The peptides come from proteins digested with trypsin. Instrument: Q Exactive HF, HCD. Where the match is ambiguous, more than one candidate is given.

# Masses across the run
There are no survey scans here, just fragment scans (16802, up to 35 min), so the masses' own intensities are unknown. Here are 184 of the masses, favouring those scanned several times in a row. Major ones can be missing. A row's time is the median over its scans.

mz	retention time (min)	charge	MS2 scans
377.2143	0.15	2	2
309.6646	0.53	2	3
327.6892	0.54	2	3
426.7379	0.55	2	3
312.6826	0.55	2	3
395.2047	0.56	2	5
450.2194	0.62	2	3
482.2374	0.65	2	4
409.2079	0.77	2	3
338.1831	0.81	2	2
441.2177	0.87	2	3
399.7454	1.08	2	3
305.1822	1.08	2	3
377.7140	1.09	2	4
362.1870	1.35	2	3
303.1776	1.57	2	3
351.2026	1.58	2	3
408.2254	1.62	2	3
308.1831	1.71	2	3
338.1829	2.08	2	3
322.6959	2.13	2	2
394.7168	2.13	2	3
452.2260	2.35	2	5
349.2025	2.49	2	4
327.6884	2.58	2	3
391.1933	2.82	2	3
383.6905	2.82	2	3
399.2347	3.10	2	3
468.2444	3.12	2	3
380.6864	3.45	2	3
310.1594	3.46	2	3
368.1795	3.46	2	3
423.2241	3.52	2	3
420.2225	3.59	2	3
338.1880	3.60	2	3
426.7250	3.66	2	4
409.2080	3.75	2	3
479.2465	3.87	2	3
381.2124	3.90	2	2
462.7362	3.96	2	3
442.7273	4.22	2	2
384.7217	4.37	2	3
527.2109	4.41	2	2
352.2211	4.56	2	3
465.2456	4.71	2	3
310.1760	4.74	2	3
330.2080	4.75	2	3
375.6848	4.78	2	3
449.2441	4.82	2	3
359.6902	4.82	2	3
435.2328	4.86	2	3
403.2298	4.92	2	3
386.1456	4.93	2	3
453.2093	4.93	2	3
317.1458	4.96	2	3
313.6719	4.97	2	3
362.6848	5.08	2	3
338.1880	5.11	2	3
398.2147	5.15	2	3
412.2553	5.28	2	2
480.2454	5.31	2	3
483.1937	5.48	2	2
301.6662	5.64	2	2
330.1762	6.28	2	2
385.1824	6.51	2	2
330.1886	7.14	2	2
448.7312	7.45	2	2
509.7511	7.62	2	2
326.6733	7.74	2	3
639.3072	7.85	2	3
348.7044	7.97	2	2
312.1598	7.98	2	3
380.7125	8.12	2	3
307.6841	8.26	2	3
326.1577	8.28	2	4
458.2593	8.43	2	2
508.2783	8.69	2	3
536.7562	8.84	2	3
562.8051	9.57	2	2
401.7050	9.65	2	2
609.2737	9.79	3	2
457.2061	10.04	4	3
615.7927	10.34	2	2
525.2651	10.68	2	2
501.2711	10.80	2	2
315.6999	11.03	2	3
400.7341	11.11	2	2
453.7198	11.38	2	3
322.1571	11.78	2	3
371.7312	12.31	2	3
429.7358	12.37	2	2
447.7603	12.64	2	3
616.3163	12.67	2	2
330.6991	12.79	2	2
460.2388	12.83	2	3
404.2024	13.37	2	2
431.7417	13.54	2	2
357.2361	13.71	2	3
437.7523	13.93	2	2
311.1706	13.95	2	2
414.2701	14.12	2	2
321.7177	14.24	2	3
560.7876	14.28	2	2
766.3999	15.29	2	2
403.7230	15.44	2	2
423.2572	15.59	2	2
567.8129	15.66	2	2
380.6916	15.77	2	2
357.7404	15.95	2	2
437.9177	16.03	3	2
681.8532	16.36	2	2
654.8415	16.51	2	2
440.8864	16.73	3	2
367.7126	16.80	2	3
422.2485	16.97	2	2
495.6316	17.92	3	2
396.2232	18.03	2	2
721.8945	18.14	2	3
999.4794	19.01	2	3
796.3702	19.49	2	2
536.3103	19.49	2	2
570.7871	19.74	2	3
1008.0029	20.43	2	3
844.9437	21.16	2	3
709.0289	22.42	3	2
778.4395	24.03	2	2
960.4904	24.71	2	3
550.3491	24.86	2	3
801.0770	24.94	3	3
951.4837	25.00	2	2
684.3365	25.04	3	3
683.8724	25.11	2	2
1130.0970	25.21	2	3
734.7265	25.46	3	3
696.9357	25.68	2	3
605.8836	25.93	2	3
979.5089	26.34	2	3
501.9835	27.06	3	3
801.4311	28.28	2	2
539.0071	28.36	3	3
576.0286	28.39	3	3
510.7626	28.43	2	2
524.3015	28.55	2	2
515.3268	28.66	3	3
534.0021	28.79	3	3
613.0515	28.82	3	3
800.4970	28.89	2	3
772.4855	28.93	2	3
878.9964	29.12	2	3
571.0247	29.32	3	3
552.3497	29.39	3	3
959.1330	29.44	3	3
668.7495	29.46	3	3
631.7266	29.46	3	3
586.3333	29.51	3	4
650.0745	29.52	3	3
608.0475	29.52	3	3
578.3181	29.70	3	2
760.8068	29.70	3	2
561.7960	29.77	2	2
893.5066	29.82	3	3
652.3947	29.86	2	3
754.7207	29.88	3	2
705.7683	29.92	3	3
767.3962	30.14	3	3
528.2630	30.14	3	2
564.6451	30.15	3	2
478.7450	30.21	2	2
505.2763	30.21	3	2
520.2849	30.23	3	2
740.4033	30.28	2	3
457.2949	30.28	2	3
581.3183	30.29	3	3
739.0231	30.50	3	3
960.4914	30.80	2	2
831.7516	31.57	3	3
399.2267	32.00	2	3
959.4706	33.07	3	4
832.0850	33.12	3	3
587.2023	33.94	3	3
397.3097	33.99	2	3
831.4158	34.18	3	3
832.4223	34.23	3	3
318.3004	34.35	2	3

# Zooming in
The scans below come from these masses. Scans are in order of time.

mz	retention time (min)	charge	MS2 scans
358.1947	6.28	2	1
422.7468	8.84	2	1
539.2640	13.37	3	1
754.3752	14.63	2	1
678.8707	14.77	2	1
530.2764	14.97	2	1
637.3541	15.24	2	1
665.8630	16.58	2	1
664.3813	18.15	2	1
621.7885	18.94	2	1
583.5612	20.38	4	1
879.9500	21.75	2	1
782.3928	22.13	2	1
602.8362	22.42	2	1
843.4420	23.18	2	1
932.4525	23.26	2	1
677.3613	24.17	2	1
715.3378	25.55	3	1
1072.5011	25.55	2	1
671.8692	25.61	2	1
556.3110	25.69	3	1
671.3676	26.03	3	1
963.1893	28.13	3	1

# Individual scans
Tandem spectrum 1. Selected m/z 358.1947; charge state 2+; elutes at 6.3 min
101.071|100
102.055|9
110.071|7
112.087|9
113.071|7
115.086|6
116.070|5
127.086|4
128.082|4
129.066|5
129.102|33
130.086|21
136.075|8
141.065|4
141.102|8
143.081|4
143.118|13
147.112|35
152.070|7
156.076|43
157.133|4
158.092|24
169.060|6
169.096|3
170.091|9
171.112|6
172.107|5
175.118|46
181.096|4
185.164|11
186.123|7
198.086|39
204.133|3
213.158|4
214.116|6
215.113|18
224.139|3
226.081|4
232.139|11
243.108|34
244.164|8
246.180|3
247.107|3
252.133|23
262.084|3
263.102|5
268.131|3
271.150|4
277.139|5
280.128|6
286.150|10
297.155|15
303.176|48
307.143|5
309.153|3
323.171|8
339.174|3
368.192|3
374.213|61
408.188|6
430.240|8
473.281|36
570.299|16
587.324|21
Explained peaks:
175.118,y(1)+ +R
232.139,y(2)+ +G
303.176,y(3)+ +A
374.213,y(4)+ +A
473.281,y(5)+ +V
587.324,y(6)+ +N
129.066,b(1)+ +(+57.02)-A
243.108,b(2)+ +N
158.092,y(1)-NH3+
286.150,y(3)-NH3+
570.299,y(6)-NH3+
226.081,b(2)-NH3+
101.071,a(1)+
215.113,a(2)+
115.086,internal AA-CO
143.081,internal AA
143.118,internal VA-CO
171.112,internal VA
186.123,internal NV-CO
214.116,internal NV
112.087,imm. R-NH3
Best hit: (+57.02)-ANVAAGR
Certainty: 90%
Could also be: n/a

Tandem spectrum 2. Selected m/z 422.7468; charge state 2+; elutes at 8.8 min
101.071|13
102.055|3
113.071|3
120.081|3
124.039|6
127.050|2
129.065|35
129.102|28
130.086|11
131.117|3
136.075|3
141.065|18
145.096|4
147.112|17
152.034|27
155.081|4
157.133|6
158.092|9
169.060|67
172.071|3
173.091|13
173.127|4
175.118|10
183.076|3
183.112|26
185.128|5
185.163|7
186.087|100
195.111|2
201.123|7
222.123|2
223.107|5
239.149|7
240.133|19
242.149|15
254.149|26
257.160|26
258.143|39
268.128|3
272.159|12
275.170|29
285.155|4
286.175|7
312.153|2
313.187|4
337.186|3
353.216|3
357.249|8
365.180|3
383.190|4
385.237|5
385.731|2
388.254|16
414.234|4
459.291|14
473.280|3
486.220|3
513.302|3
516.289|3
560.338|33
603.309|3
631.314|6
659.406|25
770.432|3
Explained peaks:
147.112,y(1)+ +K
275.170,y(2)+ +Q
388.254,y(3)+ +I
459.291,y(4)+ +A
560.338,y(5)+ +T
659.406,y(6)+ +V
186.087,b(2)+ +GQ
285.155,b(3)+ +V
129.102,y(1)-H2O+
130.086,y(1)-NH3+
258.143,y(2)-NH3+
272.159,y(5)-NH3++
770.432,y(7)-NH3+
169.060,b(2)-NH3+
268.128,b(3)-NH3+
158.092,a(2)+
257.160,a(3)+
414.234,precursor-NH3++
145.096,internal TA-CO
155.081,internal TA-H2O
157.133,internal AI-CO
173.091,internal TA
173.127,internal VT-CO
183.112,internal VT-H2O
185.128,internal AI
201.123,internal VT
242.149,internal IQ
286.175,internal TAI
313.187,internal AIQ
101.071,imm. Q
Best hit: GQVTAIQK
Certainty: 99%
Could also be: n/a

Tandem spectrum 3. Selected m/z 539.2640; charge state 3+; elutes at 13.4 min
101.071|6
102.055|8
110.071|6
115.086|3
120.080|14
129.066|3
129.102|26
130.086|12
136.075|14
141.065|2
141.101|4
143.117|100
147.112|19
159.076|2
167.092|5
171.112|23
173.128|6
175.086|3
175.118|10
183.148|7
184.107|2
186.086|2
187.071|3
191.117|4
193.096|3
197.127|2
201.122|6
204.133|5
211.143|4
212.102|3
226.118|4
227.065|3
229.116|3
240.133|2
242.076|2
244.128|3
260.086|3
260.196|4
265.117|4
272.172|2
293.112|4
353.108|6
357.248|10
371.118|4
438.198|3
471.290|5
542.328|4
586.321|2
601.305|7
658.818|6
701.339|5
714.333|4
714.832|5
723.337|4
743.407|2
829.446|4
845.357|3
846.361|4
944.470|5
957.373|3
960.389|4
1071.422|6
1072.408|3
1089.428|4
Explained peaks:
147.112,y(1)+ +K
260.196,y(2)+ +L
357.248,y(3)+ +P
471.290,y(4)+ +N
586.321,y(5)+ +D
701.339,y(6)+ +D
829.446,y(7)+ +K
944.470,y(8)+ +D
601.305,y(11)++ +GSL
658.818,y(12)++ +D
723.337,y(13)++ +E
171.112,b(2)+ +AV
129.102,y(1)-H2O+
130.086,y(1)-NH3+
714.333,y(13)-H2O++
714.832,y(13)-NH3++
143.117,a(2)+
173.128,internal SL-CO
183.148,internal PL-CO
184.107,internal NP-CO
201.122,internal SL
211.143,internal PL
212.102,internal NP
229.116,internal VE
242.076,internal DGS-H2O
244.128,internal DK
260.086,internal DGS
102.055,imm. E
Best hit: AVEDGSLDKDDNPLK
Certainty: 99%
Could also be: n/a

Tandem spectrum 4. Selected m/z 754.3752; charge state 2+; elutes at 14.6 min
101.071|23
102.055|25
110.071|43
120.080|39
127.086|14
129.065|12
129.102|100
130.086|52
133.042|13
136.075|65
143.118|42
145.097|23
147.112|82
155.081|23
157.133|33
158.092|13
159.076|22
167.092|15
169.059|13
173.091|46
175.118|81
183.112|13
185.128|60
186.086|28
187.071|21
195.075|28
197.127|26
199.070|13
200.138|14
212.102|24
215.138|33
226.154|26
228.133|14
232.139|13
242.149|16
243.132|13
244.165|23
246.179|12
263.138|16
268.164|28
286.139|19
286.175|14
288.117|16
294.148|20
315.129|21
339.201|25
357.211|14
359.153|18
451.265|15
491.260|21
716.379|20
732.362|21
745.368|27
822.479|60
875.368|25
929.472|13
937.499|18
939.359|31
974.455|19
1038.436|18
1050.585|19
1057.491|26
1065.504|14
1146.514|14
Explained peaks:
175.118,y(1)+ +R
451.265,y(3)+ +YL
1065.504,y(8)+
173.091,b(2)+ +AT
1057.491,b(9)+
158.092,y(1)-NH3+
155.081,b(2)-H2O+
145.097,a(2)+
745.368,precursor-H2O++
102.055,imm. E
136.075,imm. Y
Best hit: ATNREELNEYLR
Certainty: 90%
Could also be: n/a

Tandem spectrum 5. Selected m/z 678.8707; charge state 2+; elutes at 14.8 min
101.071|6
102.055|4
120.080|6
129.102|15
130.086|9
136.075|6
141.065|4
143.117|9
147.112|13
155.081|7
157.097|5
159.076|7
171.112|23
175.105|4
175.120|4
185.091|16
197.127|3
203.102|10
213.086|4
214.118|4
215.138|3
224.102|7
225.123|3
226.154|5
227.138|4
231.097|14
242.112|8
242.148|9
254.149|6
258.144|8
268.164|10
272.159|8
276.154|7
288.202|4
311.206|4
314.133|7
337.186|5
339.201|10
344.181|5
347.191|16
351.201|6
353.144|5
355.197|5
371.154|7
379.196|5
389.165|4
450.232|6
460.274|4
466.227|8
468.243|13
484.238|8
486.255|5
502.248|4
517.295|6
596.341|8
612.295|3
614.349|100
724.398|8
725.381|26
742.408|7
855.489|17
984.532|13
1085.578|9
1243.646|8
Explained peaks:
147.112,y(1)+ +K
276.154,y(2)+ +E
347.191,y(3)+ +A
460.274,y(4)+ +L
517.295,y(5)+ +G
614.349,y(6)+ +P
742.408,y(7)+ +Q
855.489,y(8)+ +L
984.532,y(9)+ +E
1085.578,y(10)+ +T
1243.646,y(12)+ +GT
171.112,b(2)+ +IG
272.159,b(3)+ +T
502.248,b(5)+ +TE
129.102,y(1)-H2O+
130.086,y(1)-NH3+
258.144,y(2)-H2O+
596.341,y(6)-H2O+
724.398,y(7)-H2O+
254.149,b(3)-H2O+
355.197,b(4)-H2O+
484.238,b(5)-H2O+
725.381,b(7)-H2O+
143.117,a(2)+
141.065,internal GT-H2O
155.081,internal PG
159.076,internal GT
175.105,internal TT-CO
185.091,internal TT-H2O
203.102,internal TT
213.086,internal TE-H2O
231.097,internal TE
242.148,internal LQ
268.164,internal PGL
339.201,internal LQP
344.181,internal TEL
389.165,internal GTTE
468.243,internal ELQP
101.071,imm. Q
102.055,imm. E
Best hit: IGTTELQPGLAEK
Certainty: 99%
Could also be: n/a

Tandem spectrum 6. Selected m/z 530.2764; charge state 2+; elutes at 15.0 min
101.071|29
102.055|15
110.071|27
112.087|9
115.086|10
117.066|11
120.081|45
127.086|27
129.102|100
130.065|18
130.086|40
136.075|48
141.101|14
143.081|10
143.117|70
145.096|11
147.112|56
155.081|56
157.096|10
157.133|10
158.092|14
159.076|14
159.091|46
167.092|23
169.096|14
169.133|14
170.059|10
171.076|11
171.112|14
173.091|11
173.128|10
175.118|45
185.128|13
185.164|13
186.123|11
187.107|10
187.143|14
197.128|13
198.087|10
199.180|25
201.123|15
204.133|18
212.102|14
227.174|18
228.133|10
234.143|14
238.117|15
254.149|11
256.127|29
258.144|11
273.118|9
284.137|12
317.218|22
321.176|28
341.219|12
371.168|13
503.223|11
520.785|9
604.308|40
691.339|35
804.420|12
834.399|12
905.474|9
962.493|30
Explained peaks:
147.112,y(1)+ +K
234.143,y(2)+ +S
321.176,y(3)+ +S
604.308,y(5)+ +PW
691.339,y(6)+ +S
804.420,y(7)+ +I
905.474,y(8)+ +T
962.493,y(9)+ +G
155.081,b(2)+ +PG
256.127,b(3)+ +T
129.102,y(1)-H2O+
130.086,y(1)-NH3+
238.117,b(3)-H2O+
127.086,a(2)+
228.133,a(3)+
371.168,internal SPW
159.091,imm. W
Best hit: PGTISPWSSK
Certainty: 60%
Could also be: PGTLSPWSSK [35%]
The I/L forms fit the peaks equally well.

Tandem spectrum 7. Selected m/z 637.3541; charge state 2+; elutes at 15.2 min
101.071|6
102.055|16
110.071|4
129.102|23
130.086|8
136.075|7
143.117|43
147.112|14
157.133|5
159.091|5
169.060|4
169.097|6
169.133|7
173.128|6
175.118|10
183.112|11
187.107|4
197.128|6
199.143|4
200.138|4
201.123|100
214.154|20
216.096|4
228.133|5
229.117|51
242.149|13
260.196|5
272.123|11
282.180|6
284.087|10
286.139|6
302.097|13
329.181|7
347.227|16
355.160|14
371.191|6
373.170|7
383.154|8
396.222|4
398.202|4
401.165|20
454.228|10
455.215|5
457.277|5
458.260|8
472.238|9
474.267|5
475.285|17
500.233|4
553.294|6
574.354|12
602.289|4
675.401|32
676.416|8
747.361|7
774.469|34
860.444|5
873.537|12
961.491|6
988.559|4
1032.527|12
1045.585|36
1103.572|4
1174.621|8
Explained peaks:
147.112,y(1)+ +K
260.196,y(2)+ +L
347.227,y(3)+ +S
475.285,y(4)+ +Q
574.354,y(5)+ +V
774.469,y(7)+ +IS
873.537,y(8)+ +V
988.559,y(9)+ +D
1045.585,y(10)+ +G
1174.621,y(11)+ +E
229.117,b(2)+ +VE
286.139,b(3)+ +G
401.165,b(4)+ +D
500.233,b(5)+ +V
129.102,y(1)-H2O+
130.086,y(1)-NH3+
457.277,y(4)-H2O+
458.260,y(4)-NH3+
383.154,b(4)-H2O+
201.123,a(2)+
373.170,a(4)+
472.238,a(5)+
169.097,internal SV-H2O
187.107,internal SV
200.138,internal VQ-CO
216.096,internal QS
228.133,internal VQ
272.123,internal GDV
284.087,internal EGD-H2O
302.097,internal EGD
329.181,internal QSL
101.071,imm. Q
102.055,imm. E
Best hit: VEGDVISVQSLK
Certainty: 99%
Could also be: n/a

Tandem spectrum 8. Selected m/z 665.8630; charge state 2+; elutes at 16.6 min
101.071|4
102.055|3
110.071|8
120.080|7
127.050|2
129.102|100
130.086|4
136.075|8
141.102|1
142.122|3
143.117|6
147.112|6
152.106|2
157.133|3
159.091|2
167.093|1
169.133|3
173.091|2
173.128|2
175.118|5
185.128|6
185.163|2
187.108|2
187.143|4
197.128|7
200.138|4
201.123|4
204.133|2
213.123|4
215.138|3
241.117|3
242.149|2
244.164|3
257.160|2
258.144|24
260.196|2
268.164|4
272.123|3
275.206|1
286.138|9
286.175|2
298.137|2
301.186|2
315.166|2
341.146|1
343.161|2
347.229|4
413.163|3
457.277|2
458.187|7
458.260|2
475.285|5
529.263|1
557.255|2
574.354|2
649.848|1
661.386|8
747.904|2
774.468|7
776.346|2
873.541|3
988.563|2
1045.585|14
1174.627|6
Compared with scan 7, the neutral mass is about 57.02 Da heavier. Recurring here: scan 7's y(3)+, y(4)+, y(5)+, y(7)+, y(8)+, y(9)+, y(10)+ and y(11)+. Moved by the same mass: scan 7's b(2)+ to 286.138, b(3)+ to 343.161, b(4)+ to 458.187, b(5)+ to 557.255.
Explained peaks:
147.112,y(1)+ +K
260.196,y(2)+ +L
347.229,y(3)+ +S
475.285,y(4)+ +Q
574.354,y(5)+ +V
661.386,y(6)+ +S
774.468,y(7)+ +I
873.541,y(8)+ +V
988.563,y(9)+ +D
1045.585,y(10)+ +G
1174.627,y(11)+ +E
286.138,b(2)+ +(+57.02)-VE
343.161,b(3)+ +G
458.187,b(4)+ +D
557.255,b(5)+ +V
130.086,y(1)-NH3+
457.277,y(4)-H2O+
458.260,y(4)-NH3+
129.102,a(1)+
258.144,a(2)+
315.166,a(3)+
529.263,a(5)+
173.128,internal IS-CO
187.108,internal SV
201.123,internal IS
272.123,internal GDV
101.071,imm. Q
102.055,imm. E
Best hit: (+57.02)-VEGDVISVQSLK
Certainty: 90%
Could also be: n/a

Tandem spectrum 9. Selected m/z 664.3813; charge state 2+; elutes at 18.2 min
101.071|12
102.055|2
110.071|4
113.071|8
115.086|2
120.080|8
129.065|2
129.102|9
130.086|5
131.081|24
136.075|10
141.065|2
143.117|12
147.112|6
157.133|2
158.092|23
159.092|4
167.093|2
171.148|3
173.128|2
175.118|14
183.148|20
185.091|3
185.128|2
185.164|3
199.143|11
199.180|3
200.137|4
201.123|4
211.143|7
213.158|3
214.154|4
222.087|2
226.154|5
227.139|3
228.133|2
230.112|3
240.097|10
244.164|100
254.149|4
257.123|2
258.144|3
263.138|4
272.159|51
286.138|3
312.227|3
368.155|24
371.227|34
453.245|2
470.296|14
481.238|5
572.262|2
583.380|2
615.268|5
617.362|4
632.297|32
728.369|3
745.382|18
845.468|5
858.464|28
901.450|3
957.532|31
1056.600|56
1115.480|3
Explained peaks:
175.118,y(1)+ +R
632.297,y(6)+
745.382,y(7)+ +L
858.464,y(8)+ +I
957.532,y(9)+ +V
1056.600,y(10)+ +V
272.159,b(2)+ +(+57.02)-TI
371.227,b(3)+ +V
470.296,b(4)+ +V
583.380,b(5)+ +I
158.092,y(1)-NH3+
615.268,y(6)-NH3+
254.149,b(2)-H2O+
131.081,a(1)+
244.164,a(2)+
171.148,internal VV-CO
183.148,internal LP-CO
185.091,internal PS
185.164,internal IV-CO
199.143,internal VV
211.143,internal LP
213.158,internal IV
312.227,internal IVV
102.055,imm. E
Best hit: (+57.02)-TIVVILPSSGER
Certainty: 70%
Could also be: n/a

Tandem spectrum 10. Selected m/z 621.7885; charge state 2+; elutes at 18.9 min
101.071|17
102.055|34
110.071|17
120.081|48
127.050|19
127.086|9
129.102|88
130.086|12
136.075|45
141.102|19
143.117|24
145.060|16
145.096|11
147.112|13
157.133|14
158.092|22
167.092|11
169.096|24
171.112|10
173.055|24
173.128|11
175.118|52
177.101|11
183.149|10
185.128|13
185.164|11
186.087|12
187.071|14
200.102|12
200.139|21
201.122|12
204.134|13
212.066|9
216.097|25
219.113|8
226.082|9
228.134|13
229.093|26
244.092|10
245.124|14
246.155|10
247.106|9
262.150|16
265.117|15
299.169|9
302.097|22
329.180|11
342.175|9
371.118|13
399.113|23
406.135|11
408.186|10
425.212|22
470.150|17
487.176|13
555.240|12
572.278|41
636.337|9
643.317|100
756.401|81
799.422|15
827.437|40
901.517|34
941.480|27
Explained peaks:
175.118,y(1)+ +R
262.150,y(2)+ +S
425.212,y(3)+ +Y
572.278,y(4)+ +F
643.317,y(5)+ +A
756.401,y(6)+ +L
827.437,y(7)+ +A
941.480,y(8)+ +N
173.055,b(2)+ +N(+0.98)G
302.097,b(3)+ +E
487.176,b(5)+ +NA
158.092,y(1)-NH3+
245.124,y(2)-NH3+
408.186,y(3)-NH3+
399.113,b(4)-NH3+
470.150,b(5)-NH3+
145.060,a(2)+
157.133,internal AL-CO
185.128,internal AL
186.087,internal NA
187.071,internal GE
216.097,internal EN-CO
219.113,internal AF
226.082,internal EN-H2O
244.092,internal EN
299.169,internal NAL
102.055,imm. E
120.081,imm. F
136.075,imm. Y
Best hit: N(+0.98)GENALAFYSR
Certainty: 98%
Could also be: n/a

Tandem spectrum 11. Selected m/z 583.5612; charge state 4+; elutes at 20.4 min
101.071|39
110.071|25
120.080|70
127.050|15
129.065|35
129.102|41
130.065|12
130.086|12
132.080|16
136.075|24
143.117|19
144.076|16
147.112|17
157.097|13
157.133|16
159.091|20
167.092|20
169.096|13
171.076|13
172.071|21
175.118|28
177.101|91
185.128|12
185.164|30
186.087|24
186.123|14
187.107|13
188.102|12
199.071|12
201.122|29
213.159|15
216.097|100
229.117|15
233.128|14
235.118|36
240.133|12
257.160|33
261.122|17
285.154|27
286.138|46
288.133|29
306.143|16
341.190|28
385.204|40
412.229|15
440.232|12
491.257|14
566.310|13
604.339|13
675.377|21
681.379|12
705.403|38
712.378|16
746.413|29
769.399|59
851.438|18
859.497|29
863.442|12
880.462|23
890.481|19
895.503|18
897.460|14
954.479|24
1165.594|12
Explained peaks:
147.112,y(1)+ +K
341.190,y(2)+ +H(+57.02)
412.229,y(3)+ +A
769.399,y(6)+ +PM(+15.99)L
385.204,y(6)++
897.460,y(7)+ +Q
954.479,y(8)+ +G
216.097,b(2)+ +TN
880.462,b(8)+
1165.594,b(11)+ +IGD
129.102,y(1)-H2O+
130.086,y(1)-NH3+
705.403,y(6)-CH4SO+
890.481,y(8)-CH4SO+
199.071,b(2)-NH3+
863.442,b(8)-NH3+
188.102,a(2)+
285.154,internal VGQ
286.138,internal IGD
566.310,internal PHIFA
101.071,imm. Q
110.071,imm. H
120.080,imm. F
Best hit: TNVPHIFAIGDIVGQPM(+15.99)LAH(+57.02)K
Certainty: 40%
Could also be: n/a

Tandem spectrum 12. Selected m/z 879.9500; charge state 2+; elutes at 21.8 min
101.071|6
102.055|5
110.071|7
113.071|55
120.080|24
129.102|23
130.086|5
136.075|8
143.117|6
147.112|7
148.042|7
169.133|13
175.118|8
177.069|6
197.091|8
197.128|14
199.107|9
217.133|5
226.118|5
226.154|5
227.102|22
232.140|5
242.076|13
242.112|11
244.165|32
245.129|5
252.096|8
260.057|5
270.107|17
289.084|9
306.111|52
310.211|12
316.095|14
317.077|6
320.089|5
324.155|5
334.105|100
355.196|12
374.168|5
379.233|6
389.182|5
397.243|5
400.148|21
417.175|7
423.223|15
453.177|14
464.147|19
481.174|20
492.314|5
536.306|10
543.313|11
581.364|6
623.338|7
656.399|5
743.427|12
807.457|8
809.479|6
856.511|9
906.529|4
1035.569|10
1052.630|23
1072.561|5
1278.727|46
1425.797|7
Explained peaks:
147.112,y(1)+ +K
244.165,y(2)+ +P
543.313,y(5)+ +AVE
656.399,y(6)+ +I
743.427,y(7)+ +S
856.511,y(8)+ +I
1052.630,y(10)+ +PV
1278.727,y(12)+ +PE
1425.797,y(13)+ +F
334.105,b(2)+ +(+57.02)-M(+15.99)E
481.174,b(3)+ +F
129.102,y(1)-H2O+
130.086,y(1)-NH3+
226.154,y(2)-H2O+
355.196,y(3)-H2O+
270.107,b(2)-CH4SO+
316.095,b(2)-H2O+
417.175,b(3)-CH4SO+
177.069,a(1)+
306.111,a(2)+
453.177,a(3)+
169.133,internal PV-CO
197.128,internal PV
199.107,internal PE-CO
217.133,internal FP-CO
227.102,internal PE
245.129,internal FP
310.211,internal PVI
324.155,internal PEP
374.168,internal EFP
397.243,internal PVIS
423.223,internal PEPV
536.306,internal PEPVI
581.364,internal PVISIA
623.338,internal PEPVIS
102.055,imm. E
120.080,imm. F
Best hit: (+57.02)-M(+15.99)EFPEPVISIAVEPK
Certainty: 45%
Could also be: M(+15.99)E(+57.02)FPEPVISIAVEPK [30%]
Localization is not certain.

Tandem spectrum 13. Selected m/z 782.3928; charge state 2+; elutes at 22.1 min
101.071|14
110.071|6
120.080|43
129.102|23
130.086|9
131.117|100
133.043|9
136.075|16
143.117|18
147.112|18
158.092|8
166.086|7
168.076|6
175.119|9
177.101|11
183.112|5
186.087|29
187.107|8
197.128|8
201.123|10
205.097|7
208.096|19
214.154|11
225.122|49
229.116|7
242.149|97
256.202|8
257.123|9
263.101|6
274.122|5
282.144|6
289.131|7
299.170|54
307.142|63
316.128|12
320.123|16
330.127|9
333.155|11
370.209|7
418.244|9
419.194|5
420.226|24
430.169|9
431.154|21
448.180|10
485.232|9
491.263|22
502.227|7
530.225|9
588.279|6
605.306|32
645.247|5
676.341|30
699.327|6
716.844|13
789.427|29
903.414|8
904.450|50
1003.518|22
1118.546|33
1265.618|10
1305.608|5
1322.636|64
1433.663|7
Explained peaks:
147.112,y(1)+ +K
307.142,y(2)+ +C(+57.02)
420.226,y(3)+ +L
491.263,y(4)+ +A
605.306,y(5)+ +N
676.341,y(6)+ +A
789.427,y(7)+ +L
904.450,y(8)+ +D
1003.518,y(9)+ +V
1118.546,y(10)+ +D
1265.618,y(11)+ +F
1322.636,y(12)+ +G
242.149,b(2)+ +IQ
299.170,b(3)+ +G
129.102,y(1)-H2O+
130.086,y(1)-NH3+
289.131,y(2)-H2O+
588.279,y(5)-NH3+
1305.608,y(12)-NH3+
1433.663,y(13)-NH3+
716.844,y(13)-H2O++
225.122,b(2)-NH3+
282.144,b(3)-NH3+
214.154,a(2)+
158.092,internal QG-CO
177.101,internal GF-CO
186.087,internal QG
201.123,internal DL-CO
205.097,internal GF
229.116,internal DL
257.123,internal ANA
263.101,internal FD
274.122,internal LC(+57.02)
320.123,internal GFD
330.127,internal DVD
333.155,internal QGF
370.209,internal LANA
419.194,internal GFDV
448.180,internal QGFD
101.071,imm. Q
120.080,imm. F
133.043,imm. C(cam)
Best hit: IQGFDVDLANALC(+57.02)K
Certainty: 99%
Could also be: n/a

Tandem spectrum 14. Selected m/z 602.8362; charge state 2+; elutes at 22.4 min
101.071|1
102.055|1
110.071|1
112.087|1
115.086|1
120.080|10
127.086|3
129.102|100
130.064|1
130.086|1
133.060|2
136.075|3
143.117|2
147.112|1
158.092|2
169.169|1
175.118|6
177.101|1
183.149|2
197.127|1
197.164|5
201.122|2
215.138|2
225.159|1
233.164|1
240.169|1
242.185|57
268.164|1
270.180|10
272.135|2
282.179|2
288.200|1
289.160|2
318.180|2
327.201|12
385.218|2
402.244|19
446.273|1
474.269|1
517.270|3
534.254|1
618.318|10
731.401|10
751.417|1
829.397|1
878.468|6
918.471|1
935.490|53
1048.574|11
Explained peaks:
175.118,y(1)+ +R
289.160,y(3)+ +GG
402.244,y(4)+ +L
517.270,y(5)+ +D
618.318,y(6)+ +T
731.401,y(7)+ +I
878.468,y(8)+ +F
935.490,y(9)+ +G
1048.574,y(10)+ +L
270.180,b(2)+ +(+57.02)-VL
327.201,b(3)+ +G
474.269,b(4)+ +F
158.092,y(1)-NH3+
272.135,y(3)-NH3+
385.218,y(4)-NH3+
918.471,y(9)-NH3+
129.102,a(1)+
242.185,a(2)+
446.273,a(4)+
197.127,internal IT-H2O
215.138,internal IT
318.180,internal LGF
112.087,imm. R-NH3
120.080,imm. F
Best hit: (+57.02)-VLGFITDLGGR
Certainty: 90%
Could also be: n/a

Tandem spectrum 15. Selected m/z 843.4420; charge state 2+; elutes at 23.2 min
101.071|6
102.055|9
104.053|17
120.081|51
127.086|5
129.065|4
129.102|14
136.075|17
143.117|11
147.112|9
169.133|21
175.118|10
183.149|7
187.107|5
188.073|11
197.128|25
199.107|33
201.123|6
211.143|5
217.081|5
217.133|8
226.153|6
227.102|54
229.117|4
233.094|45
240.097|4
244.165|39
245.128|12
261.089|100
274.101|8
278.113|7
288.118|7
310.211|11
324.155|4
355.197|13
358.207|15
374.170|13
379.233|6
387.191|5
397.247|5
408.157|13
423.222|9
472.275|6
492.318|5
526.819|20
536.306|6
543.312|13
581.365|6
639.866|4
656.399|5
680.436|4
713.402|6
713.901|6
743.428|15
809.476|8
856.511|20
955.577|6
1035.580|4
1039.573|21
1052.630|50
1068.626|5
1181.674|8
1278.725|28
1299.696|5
Explained peaks:
147.112,y(1)+ +K
244.165,y(2)+ +P
472.275,y(4)+ +VE
543.312,y(5)+ +A
656.399,y(6)+ +I
743.428,y(7)+ +S
856.511,y(8)+ +I
955.577,y(9)+ +V
1052.630,y(10)+ +P
526.819,y(10)++
1181.674,y(11)+ +E
1278.725,y(12)+ +P
639.866,y(12)++
713.402,y(13)++ +F
261.089,b(2)+ +ME
408.157,b(3)+ +F
129.102,y(1)-H2O+
226.153,y(2)-H2O+
355.197,y(3)-H2O+
233.094,a(2)+
169.133,internal PV-CO
197.128,internal PV
199.107,internal PE-CO
201.123,internal IS
217.133,internal FP-CO
227.102,internal PE
229.117,internal VE
245.128,internal FP
310.211,internal PVI
324.155,internal PEP
374.170,internal EFP
423.222,internal PEPV
536.306,internal PEPVI
581.365,internal PVISIA
102.055,imm. E
104.053,imm. M
120.081,imm. F
713.901,y(13)++ 13C
Best hit: MEFPEPVISIAVEPK
Certainty: 99%
Could also be: n/a

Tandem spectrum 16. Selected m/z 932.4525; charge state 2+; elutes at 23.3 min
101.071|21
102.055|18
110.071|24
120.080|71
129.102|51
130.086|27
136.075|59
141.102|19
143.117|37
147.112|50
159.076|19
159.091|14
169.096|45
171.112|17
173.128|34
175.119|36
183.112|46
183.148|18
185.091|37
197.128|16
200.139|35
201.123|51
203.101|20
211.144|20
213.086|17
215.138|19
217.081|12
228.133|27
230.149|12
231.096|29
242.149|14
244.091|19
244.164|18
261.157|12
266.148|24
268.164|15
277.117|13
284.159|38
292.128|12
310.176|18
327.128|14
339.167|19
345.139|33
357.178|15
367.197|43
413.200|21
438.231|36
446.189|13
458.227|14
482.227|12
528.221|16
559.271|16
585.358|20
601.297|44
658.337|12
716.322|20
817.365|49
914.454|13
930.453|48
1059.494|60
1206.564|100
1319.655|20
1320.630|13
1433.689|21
Explained peaks:
147.112,y(1)+ +K
310.176,y(2)+ +Y
367.197,y(3)+ +G
438.231,y(4)+ +A
601.297,y(5)+ +Y
716.322,y(6)+ +D
817.365,y(7)+ +T
930.453,y(8)+ +L
1059.494,y(9)+ +E
1206.564,y(10)+ +F
1319.655,y(11)+ +L
1433.689,y(12)+ +N
201.123,b(2)+ +VT
658.337,b(6)+
129.102,y(1)-H2O+
130.086,y(1)-NH3+
183.112,b(2)-H2O+
284.159,b(3)-H2O+
413.200,b(4)-H2O+
173.128,a(2)+
185.091,internal TT-H2O
197.128,internal LT-H2O
200.139,internal NL-CO
203.101,internal TT
213.086,internal TE-H2O
215.138,internal LT
217.081,internal TD
228.133,internal NL
231.096,internal TE
244.091,internal EN
261.157,internal LF
277.117,internal FE
292.128,internal YAG
327.128,internal TEN-H2O
339.167,internal ENL-H2O
345.139,internal TEN
357.178,internal ENL
446.189,internal TTEN
102.055,imm. E
120.080,imm. F
136.075,imm. Y
Best hit: VTTENLFELTDYAGYK
Certainty: 99%
Could also be: n/a

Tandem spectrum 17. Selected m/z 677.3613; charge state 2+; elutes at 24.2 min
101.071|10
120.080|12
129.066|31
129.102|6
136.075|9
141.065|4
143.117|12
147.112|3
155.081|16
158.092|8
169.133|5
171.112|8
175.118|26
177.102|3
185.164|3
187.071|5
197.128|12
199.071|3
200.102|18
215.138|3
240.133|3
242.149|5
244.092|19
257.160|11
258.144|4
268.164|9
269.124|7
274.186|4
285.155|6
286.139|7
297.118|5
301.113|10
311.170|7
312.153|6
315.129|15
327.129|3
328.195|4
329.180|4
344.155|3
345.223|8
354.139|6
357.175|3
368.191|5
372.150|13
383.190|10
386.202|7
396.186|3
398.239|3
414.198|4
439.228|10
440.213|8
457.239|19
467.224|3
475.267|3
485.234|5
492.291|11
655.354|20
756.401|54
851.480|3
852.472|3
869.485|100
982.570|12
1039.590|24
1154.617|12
Explained peaks:
175.118,y(1)+ +R
274.186,y(2)+ +V
345.223,y(3)+ +A
492.291,y(4)+ +F
655.354,y(5)+ +Y
756.401,y(6)+ +T
869.485,y(7)+ +L
982.570,y(8)+ +I
1039.590,y(9)+ +G
1154.617,y(10)+ +D
129.066,b(2)+ +AG
200.102,b(3)+ +A
315.129,b(4)+ +D
372.150,b(5)+ +G
485.234,b(6)+ +I
158.092,y(1)-NH3+
257.160,y(2)-NH3+
328.195,y(3)-NH3+
475.267,y(4)-NH3+
851.480,y(7)-H2O+
297.118,b(4)-H2O+
354.139,b(5)-H2O+
467.224,b(6)-H2O+
101.071,a(2)+
344.155,a(5)+
457.239,a(6)+
143.117,internal GI-CO
171.112,internal GI
187.071,internal AD
197.128,internal LT-H2O
215.138,internal LT
244.092,internal GAD
286.139,internal DGI
301.113,internal GADG
357.175,internal ADGI
120.080,imm. F
136.075,imm. Y
Best hit: AGADGILTYFAVR
Certainty: 99%
Could also be: n/a

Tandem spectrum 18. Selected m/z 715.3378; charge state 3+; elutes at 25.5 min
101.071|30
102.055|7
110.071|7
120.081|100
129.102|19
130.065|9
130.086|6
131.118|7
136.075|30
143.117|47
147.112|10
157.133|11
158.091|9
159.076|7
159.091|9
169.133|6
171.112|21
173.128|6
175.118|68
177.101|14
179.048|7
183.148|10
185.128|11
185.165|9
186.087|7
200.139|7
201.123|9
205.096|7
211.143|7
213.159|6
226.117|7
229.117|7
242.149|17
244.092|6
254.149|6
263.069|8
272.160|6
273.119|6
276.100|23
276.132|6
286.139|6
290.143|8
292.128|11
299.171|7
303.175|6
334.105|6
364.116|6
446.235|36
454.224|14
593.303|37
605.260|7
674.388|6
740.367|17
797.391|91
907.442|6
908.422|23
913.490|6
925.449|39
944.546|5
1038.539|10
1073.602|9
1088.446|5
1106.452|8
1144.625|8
Explained peaks:
175.118,y(1)+ +R
290.143,y(2)+ +D
446.235,y(4)+ +GV
593.303,y(5)+ +F
740.367,y(6)+ +F
797.391,y(7)+ +G
925.449,y(8)+ +Q
1038.539,y(9)+ +L
171.112,b(2)+ +GL
272.160,b(3)+ +T
605.260,b(6)+ +DM(+15.99)A
1106.452,b(11)+
158.091,y(1)-NH3+
273.119,y(2)-NH3+
907.442,y(8)-H2O+
908.422,y(8)-NH3+
454.224,y(8)-H2O++
254.149,b(3)-H2O+
1088.446,b(11)-H2O+
143.117,a(2)+
157.133,internal AL-CO
159.076,internal SA
177.101,internal GF-CO
185.128,internal AL
186.087,internal QG
201.123,internal LD-CO
205.096,internal GF
229.117,internal LD
242.149,internal LQ
263.069,internal DM(+15.99)
299.171,internal LQG
334.105,internal DM(+15.99)A
364.116,internal TDM(+15.99)
101.071,imm. Q
120.081,imm. F
Best hit: GLTDM(+15.99)ALDDSALQGFFGVDR
Certainty: 99%
Could also be: n/a

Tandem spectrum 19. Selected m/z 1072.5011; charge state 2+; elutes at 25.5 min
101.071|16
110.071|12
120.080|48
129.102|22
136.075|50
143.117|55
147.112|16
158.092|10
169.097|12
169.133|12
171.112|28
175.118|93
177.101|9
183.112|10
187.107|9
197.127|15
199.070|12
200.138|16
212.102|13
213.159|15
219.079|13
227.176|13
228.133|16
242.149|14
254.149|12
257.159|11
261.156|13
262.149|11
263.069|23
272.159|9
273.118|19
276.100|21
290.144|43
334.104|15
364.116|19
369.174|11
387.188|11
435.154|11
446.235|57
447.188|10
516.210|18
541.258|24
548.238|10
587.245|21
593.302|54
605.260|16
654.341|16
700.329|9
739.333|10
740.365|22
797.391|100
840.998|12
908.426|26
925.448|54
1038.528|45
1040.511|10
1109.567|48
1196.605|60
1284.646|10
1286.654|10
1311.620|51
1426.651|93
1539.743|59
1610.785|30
Same neutral mass as scan 18, in a different charge state and at about the same time. The peaks in common include that scan's y(1)+, y(2)+, y(4)+, y(5)+, y(6)+, y(7)+, y(8)+ and y(9)+.
Explained peaks:
175.118,y(1)+ +R
290.144,y(2)+ +D
446.235,y(4)+ +GV
593.302,y(5)+ +F
740.365,y(6)+ +F
797.391,y(7)+ +G
925.448,y(8)+ +Q
1038.528,y(9)+ +L
1109.567,y(10)+ +A
1196.605,y(11)+ +S
1311.620,y(12)+ +D
1426.651,y(13)+ +D
1539.743,y(14)+ +L
1610.785,y(15)+ +A
171.112,b(2)+ +GL
272.159,b(3)+ +T
387.188,b(4)+ +D
605.260,b(6)+ +M(+15.99)A
158.092,y(1)-NH3+
273.118,y(2)-NH3+
908.426,y(8)-NH3+
254.149,b(3)-H2O+
369.174,b(4)-H2O+
516.210,b(5)-H2O+
541.258,b(6)-CH4SO+
587.245,b(6)-H2O+
654.341,b(7)-CH4SO+
700.329,b(7)-H2O+
143.117,a(2)+
219.079,internal M(+15.99)A
242.149,internal LQ
263.069,internal DM(+15.99)
334.104,internal DM(+15.99)A
364.116,internal TDM(+15.99)
435.154,internal TDM(+15.99)A
447.188,internal DM(+15.99)AL
101.071,imm. Q
120.080,imm. F
Best hit: GLTDM(+15.99)ALDDSALQGFFGVDR
Certainty: 99%
Could also be: n/a

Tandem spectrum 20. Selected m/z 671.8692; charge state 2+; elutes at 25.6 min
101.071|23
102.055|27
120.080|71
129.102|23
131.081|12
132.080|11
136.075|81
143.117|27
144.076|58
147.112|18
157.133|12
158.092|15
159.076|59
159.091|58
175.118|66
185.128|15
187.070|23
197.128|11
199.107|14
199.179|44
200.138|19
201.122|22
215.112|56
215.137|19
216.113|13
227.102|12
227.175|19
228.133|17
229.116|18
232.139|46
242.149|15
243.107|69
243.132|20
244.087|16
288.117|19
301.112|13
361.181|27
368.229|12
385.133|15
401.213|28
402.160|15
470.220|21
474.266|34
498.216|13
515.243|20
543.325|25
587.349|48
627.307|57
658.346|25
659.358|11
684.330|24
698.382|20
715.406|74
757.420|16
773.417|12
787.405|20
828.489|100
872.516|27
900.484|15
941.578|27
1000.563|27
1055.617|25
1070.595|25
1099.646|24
Explained peaks:
175.118,y(1)+ +R
232.139,y(2)+ +G
361.181,y(3)+ +E
474.266,y(4)+ +L
587.349,y(5)+ +L
715.406,y(6)+ +Q
828.489,y(7)+ +L
941.578,y(8)+ +L
1055.617,y(9)+ +N
159.076,b(2)+ +TG
288.117,b(3)+ +E
402.160,b(4)+ +N
515.243,b(5)+ +L
158.092,y(1)-NH3+
215.112,y(2)-NH3+
698.382,y(6)-NH3+
385.133,b(4)-NH3+
498.216,b(5)-NH3+
131.081,a(2)+
301.112,internal GEN
101.071,imm. Q
102.055,imm. E
216.113,y(2)-NH3+ 13C
Best hit: TGENLLQLLEGR
Certainty: 99%
Could also be: n/a

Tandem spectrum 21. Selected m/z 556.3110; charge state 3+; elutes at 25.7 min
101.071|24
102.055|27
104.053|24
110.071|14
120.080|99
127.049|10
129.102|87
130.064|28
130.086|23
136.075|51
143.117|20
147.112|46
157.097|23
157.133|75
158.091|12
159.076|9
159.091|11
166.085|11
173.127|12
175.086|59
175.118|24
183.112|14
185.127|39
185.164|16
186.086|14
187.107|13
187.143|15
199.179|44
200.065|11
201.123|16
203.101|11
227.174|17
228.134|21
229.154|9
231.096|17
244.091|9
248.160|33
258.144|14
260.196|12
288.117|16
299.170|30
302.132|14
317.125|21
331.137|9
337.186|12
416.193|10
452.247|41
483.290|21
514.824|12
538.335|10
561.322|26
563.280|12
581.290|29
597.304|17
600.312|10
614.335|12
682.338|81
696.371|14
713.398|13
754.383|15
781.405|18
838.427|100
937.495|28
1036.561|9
Explained peaks: -
Best hit: not identified

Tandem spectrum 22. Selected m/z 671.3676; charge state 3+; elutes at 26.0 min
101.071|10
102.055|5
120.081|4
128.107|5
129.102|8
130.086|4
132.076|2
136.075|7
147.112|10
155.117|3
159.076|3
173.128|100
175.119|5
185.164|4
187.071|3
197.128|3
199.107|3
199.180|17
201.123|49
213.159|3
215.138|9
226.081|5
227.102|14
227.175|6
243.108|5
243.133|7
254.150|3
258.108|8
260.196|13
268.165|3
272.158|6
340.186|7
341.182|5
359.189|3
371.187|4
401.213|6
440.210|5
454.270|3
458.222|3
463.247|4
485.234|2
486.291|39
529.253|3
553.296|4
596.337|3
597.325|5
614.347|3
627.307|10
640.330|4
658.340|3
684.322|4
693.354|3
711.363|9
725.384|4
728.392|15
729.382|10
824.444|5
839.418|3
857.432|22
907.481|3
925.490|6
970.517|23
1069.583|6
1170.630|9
Explained peaks:
147.112,y(1)+ +K
260.196,y(2)+ +L
486.291,y(4)+ +PE
614.347,y(5)+ +Q
728.392,y(6)+ +N
857.432,y(7)+ +E
970.517,y(8)+ +L
1069.583,y(9)+ +V
1170.630,y(10)+ +T
201.123,b(2)+ +TV
272.158,b(3)+ +A
359.189,b(4)+ +S
658.340,b(7)+ +LGE
729.382,b(8)+ +A
129.102,y(1)-H2O+
130.086,y(1)-NH3+
596.337,y(5)-H2O+
597.325,y(5)-NH3+
839.418,y(7)-H2O+
254.150,b(3)-H2O+
341.182,b(4)-H2O+
640.330,b(7)-H2O+
711.363,b(8)-H2O+
824.444,b(9)-H2O+
925.490,b(10)-H2O+
173.128,a(2)+
159.076,internal AS
185.164,internal VL-CO
187.071,internal GE
197.128,internal LT-H2O
199.107,internal PE-CO
213.159,internal VL
215.138,internal LT
227.102,internal PE
243.108,internal NQ
243.133,internal LE
258.108,internal GEA
340.186,internal PEL
485.234,internal LENQ
101.071,imm. Q
102.055,imm. E
Best hit: TVASLGEALTVLENQPELK
Certainty: 99%
Could also be: n/a

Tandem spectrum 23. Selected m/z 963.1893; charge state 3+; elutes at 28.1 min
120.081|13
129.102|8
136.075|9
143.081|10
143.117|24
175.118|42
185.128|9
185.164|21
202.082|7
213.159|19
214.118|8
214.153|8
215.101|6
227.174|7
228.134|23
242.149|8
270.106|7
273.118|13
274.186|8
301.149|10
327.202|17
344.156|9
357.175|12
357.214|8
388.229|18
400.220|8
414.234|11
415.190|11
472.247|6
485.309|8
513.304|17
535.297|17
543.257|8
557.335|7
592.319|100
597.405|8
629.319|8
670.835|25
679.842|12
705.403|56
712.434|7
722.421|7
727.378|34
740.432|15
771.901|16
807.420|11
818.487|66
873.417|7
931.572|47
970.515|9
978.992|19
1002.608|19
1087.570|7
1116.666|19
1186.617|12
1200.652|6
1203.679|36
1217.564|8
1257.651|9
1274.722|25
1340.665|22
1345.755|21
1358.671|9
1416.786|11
Explained peaks:
175.118,y(1)+ +R
274.186,y(2)+ +V
388.229,y(3)+ +N
535.297,y(4)+ +F
592.319,y(5)+ +G
705.403,y(6)+ +L
818.487,y(7)+ +I
931.572,y(8)+ +I
1002.608,y(9)+ +A
1203.679,y(11)+ +SN
1274.722,y(12)+ +A
1345.755,y(13)+ +A
1416.786,y(14)+ +A
213.159,b(2)+ +IV
357.214,b(4)+ +GS
414.234,b(5)+ +G
513.304,b(6)+ +V
740.432,b(9)+ +GGI
970.515,b(11)+ +TE
1358.671,b(15)+
722.421,b(9)-H2O+
1340.665,b(15)-H2O+
185.164,a(2)+
485.309,a(6)+
712.434,a(9)+
143.081,internal AA
185.128,internal LA
202.082,internal SN
214.118,internal NV
227.174,internal II
228.134,internal GGI
273.118,internal ASN
301.149,internal VGSG
327.202,internal VGGI
344.156,internal AASN
120.081,imm. F
Best hit: IVGSGVGGITETDATLAAASNAIILGFNVR
Certainty: 99%
Could also be: n/a

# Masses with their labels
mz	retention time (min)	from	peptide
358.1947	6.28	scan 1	(+57.02)-ANVAAGR
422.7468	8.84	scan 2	GQVTAIQK
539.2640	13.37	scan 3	AVEDGSLDKDDNPLK
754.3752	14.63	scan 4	ATNREELNEYLR
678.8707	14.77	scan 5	IGTTELQPGLAEK
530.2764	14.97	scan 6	PGTISPWSSK (I or L uncertain)
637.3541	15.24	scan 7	VEGDVISVQSLK
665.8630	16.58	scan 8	(+57.02)-VEGDVISVQSLK
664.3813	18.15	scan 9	(+57.02)-TIVVILPSSGER (uncertain)
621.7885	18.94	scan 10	N(+0.98)GENALAFYSR
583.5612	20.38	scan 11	TNVPHIFAIGDIVGQPM(+15.99)LAH(+57.02)K (only a guess)
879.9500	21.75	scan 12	(+57.02)-M(+15.99)EFPEPVISIAVEPK (only a guess)
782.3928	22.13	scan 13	IQGFDVDLANALC(+57.02)K
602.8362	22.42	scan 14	(+57.02)-VLGFITDLGGR
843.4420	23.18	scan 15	MEFPEPVISIAVEPK
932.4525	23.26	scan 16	VTTENLFELTDYAGYK
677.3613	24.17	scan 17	AGADGILTYFAVR
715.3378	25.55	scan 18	GLTDM(+15.99)ALDDSALQGFFGVDR
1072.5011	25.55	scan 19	GLTDM(+15.99)ALDDSALQGFFGVDR
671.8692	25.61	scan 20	TGENLLQLLEGR
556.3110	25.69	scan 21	unknown
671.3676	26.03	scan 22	TVASLGEALTVLENQPELK
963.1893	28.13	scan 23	IVGSGVGGITETDATLAAASNAIILGFNVR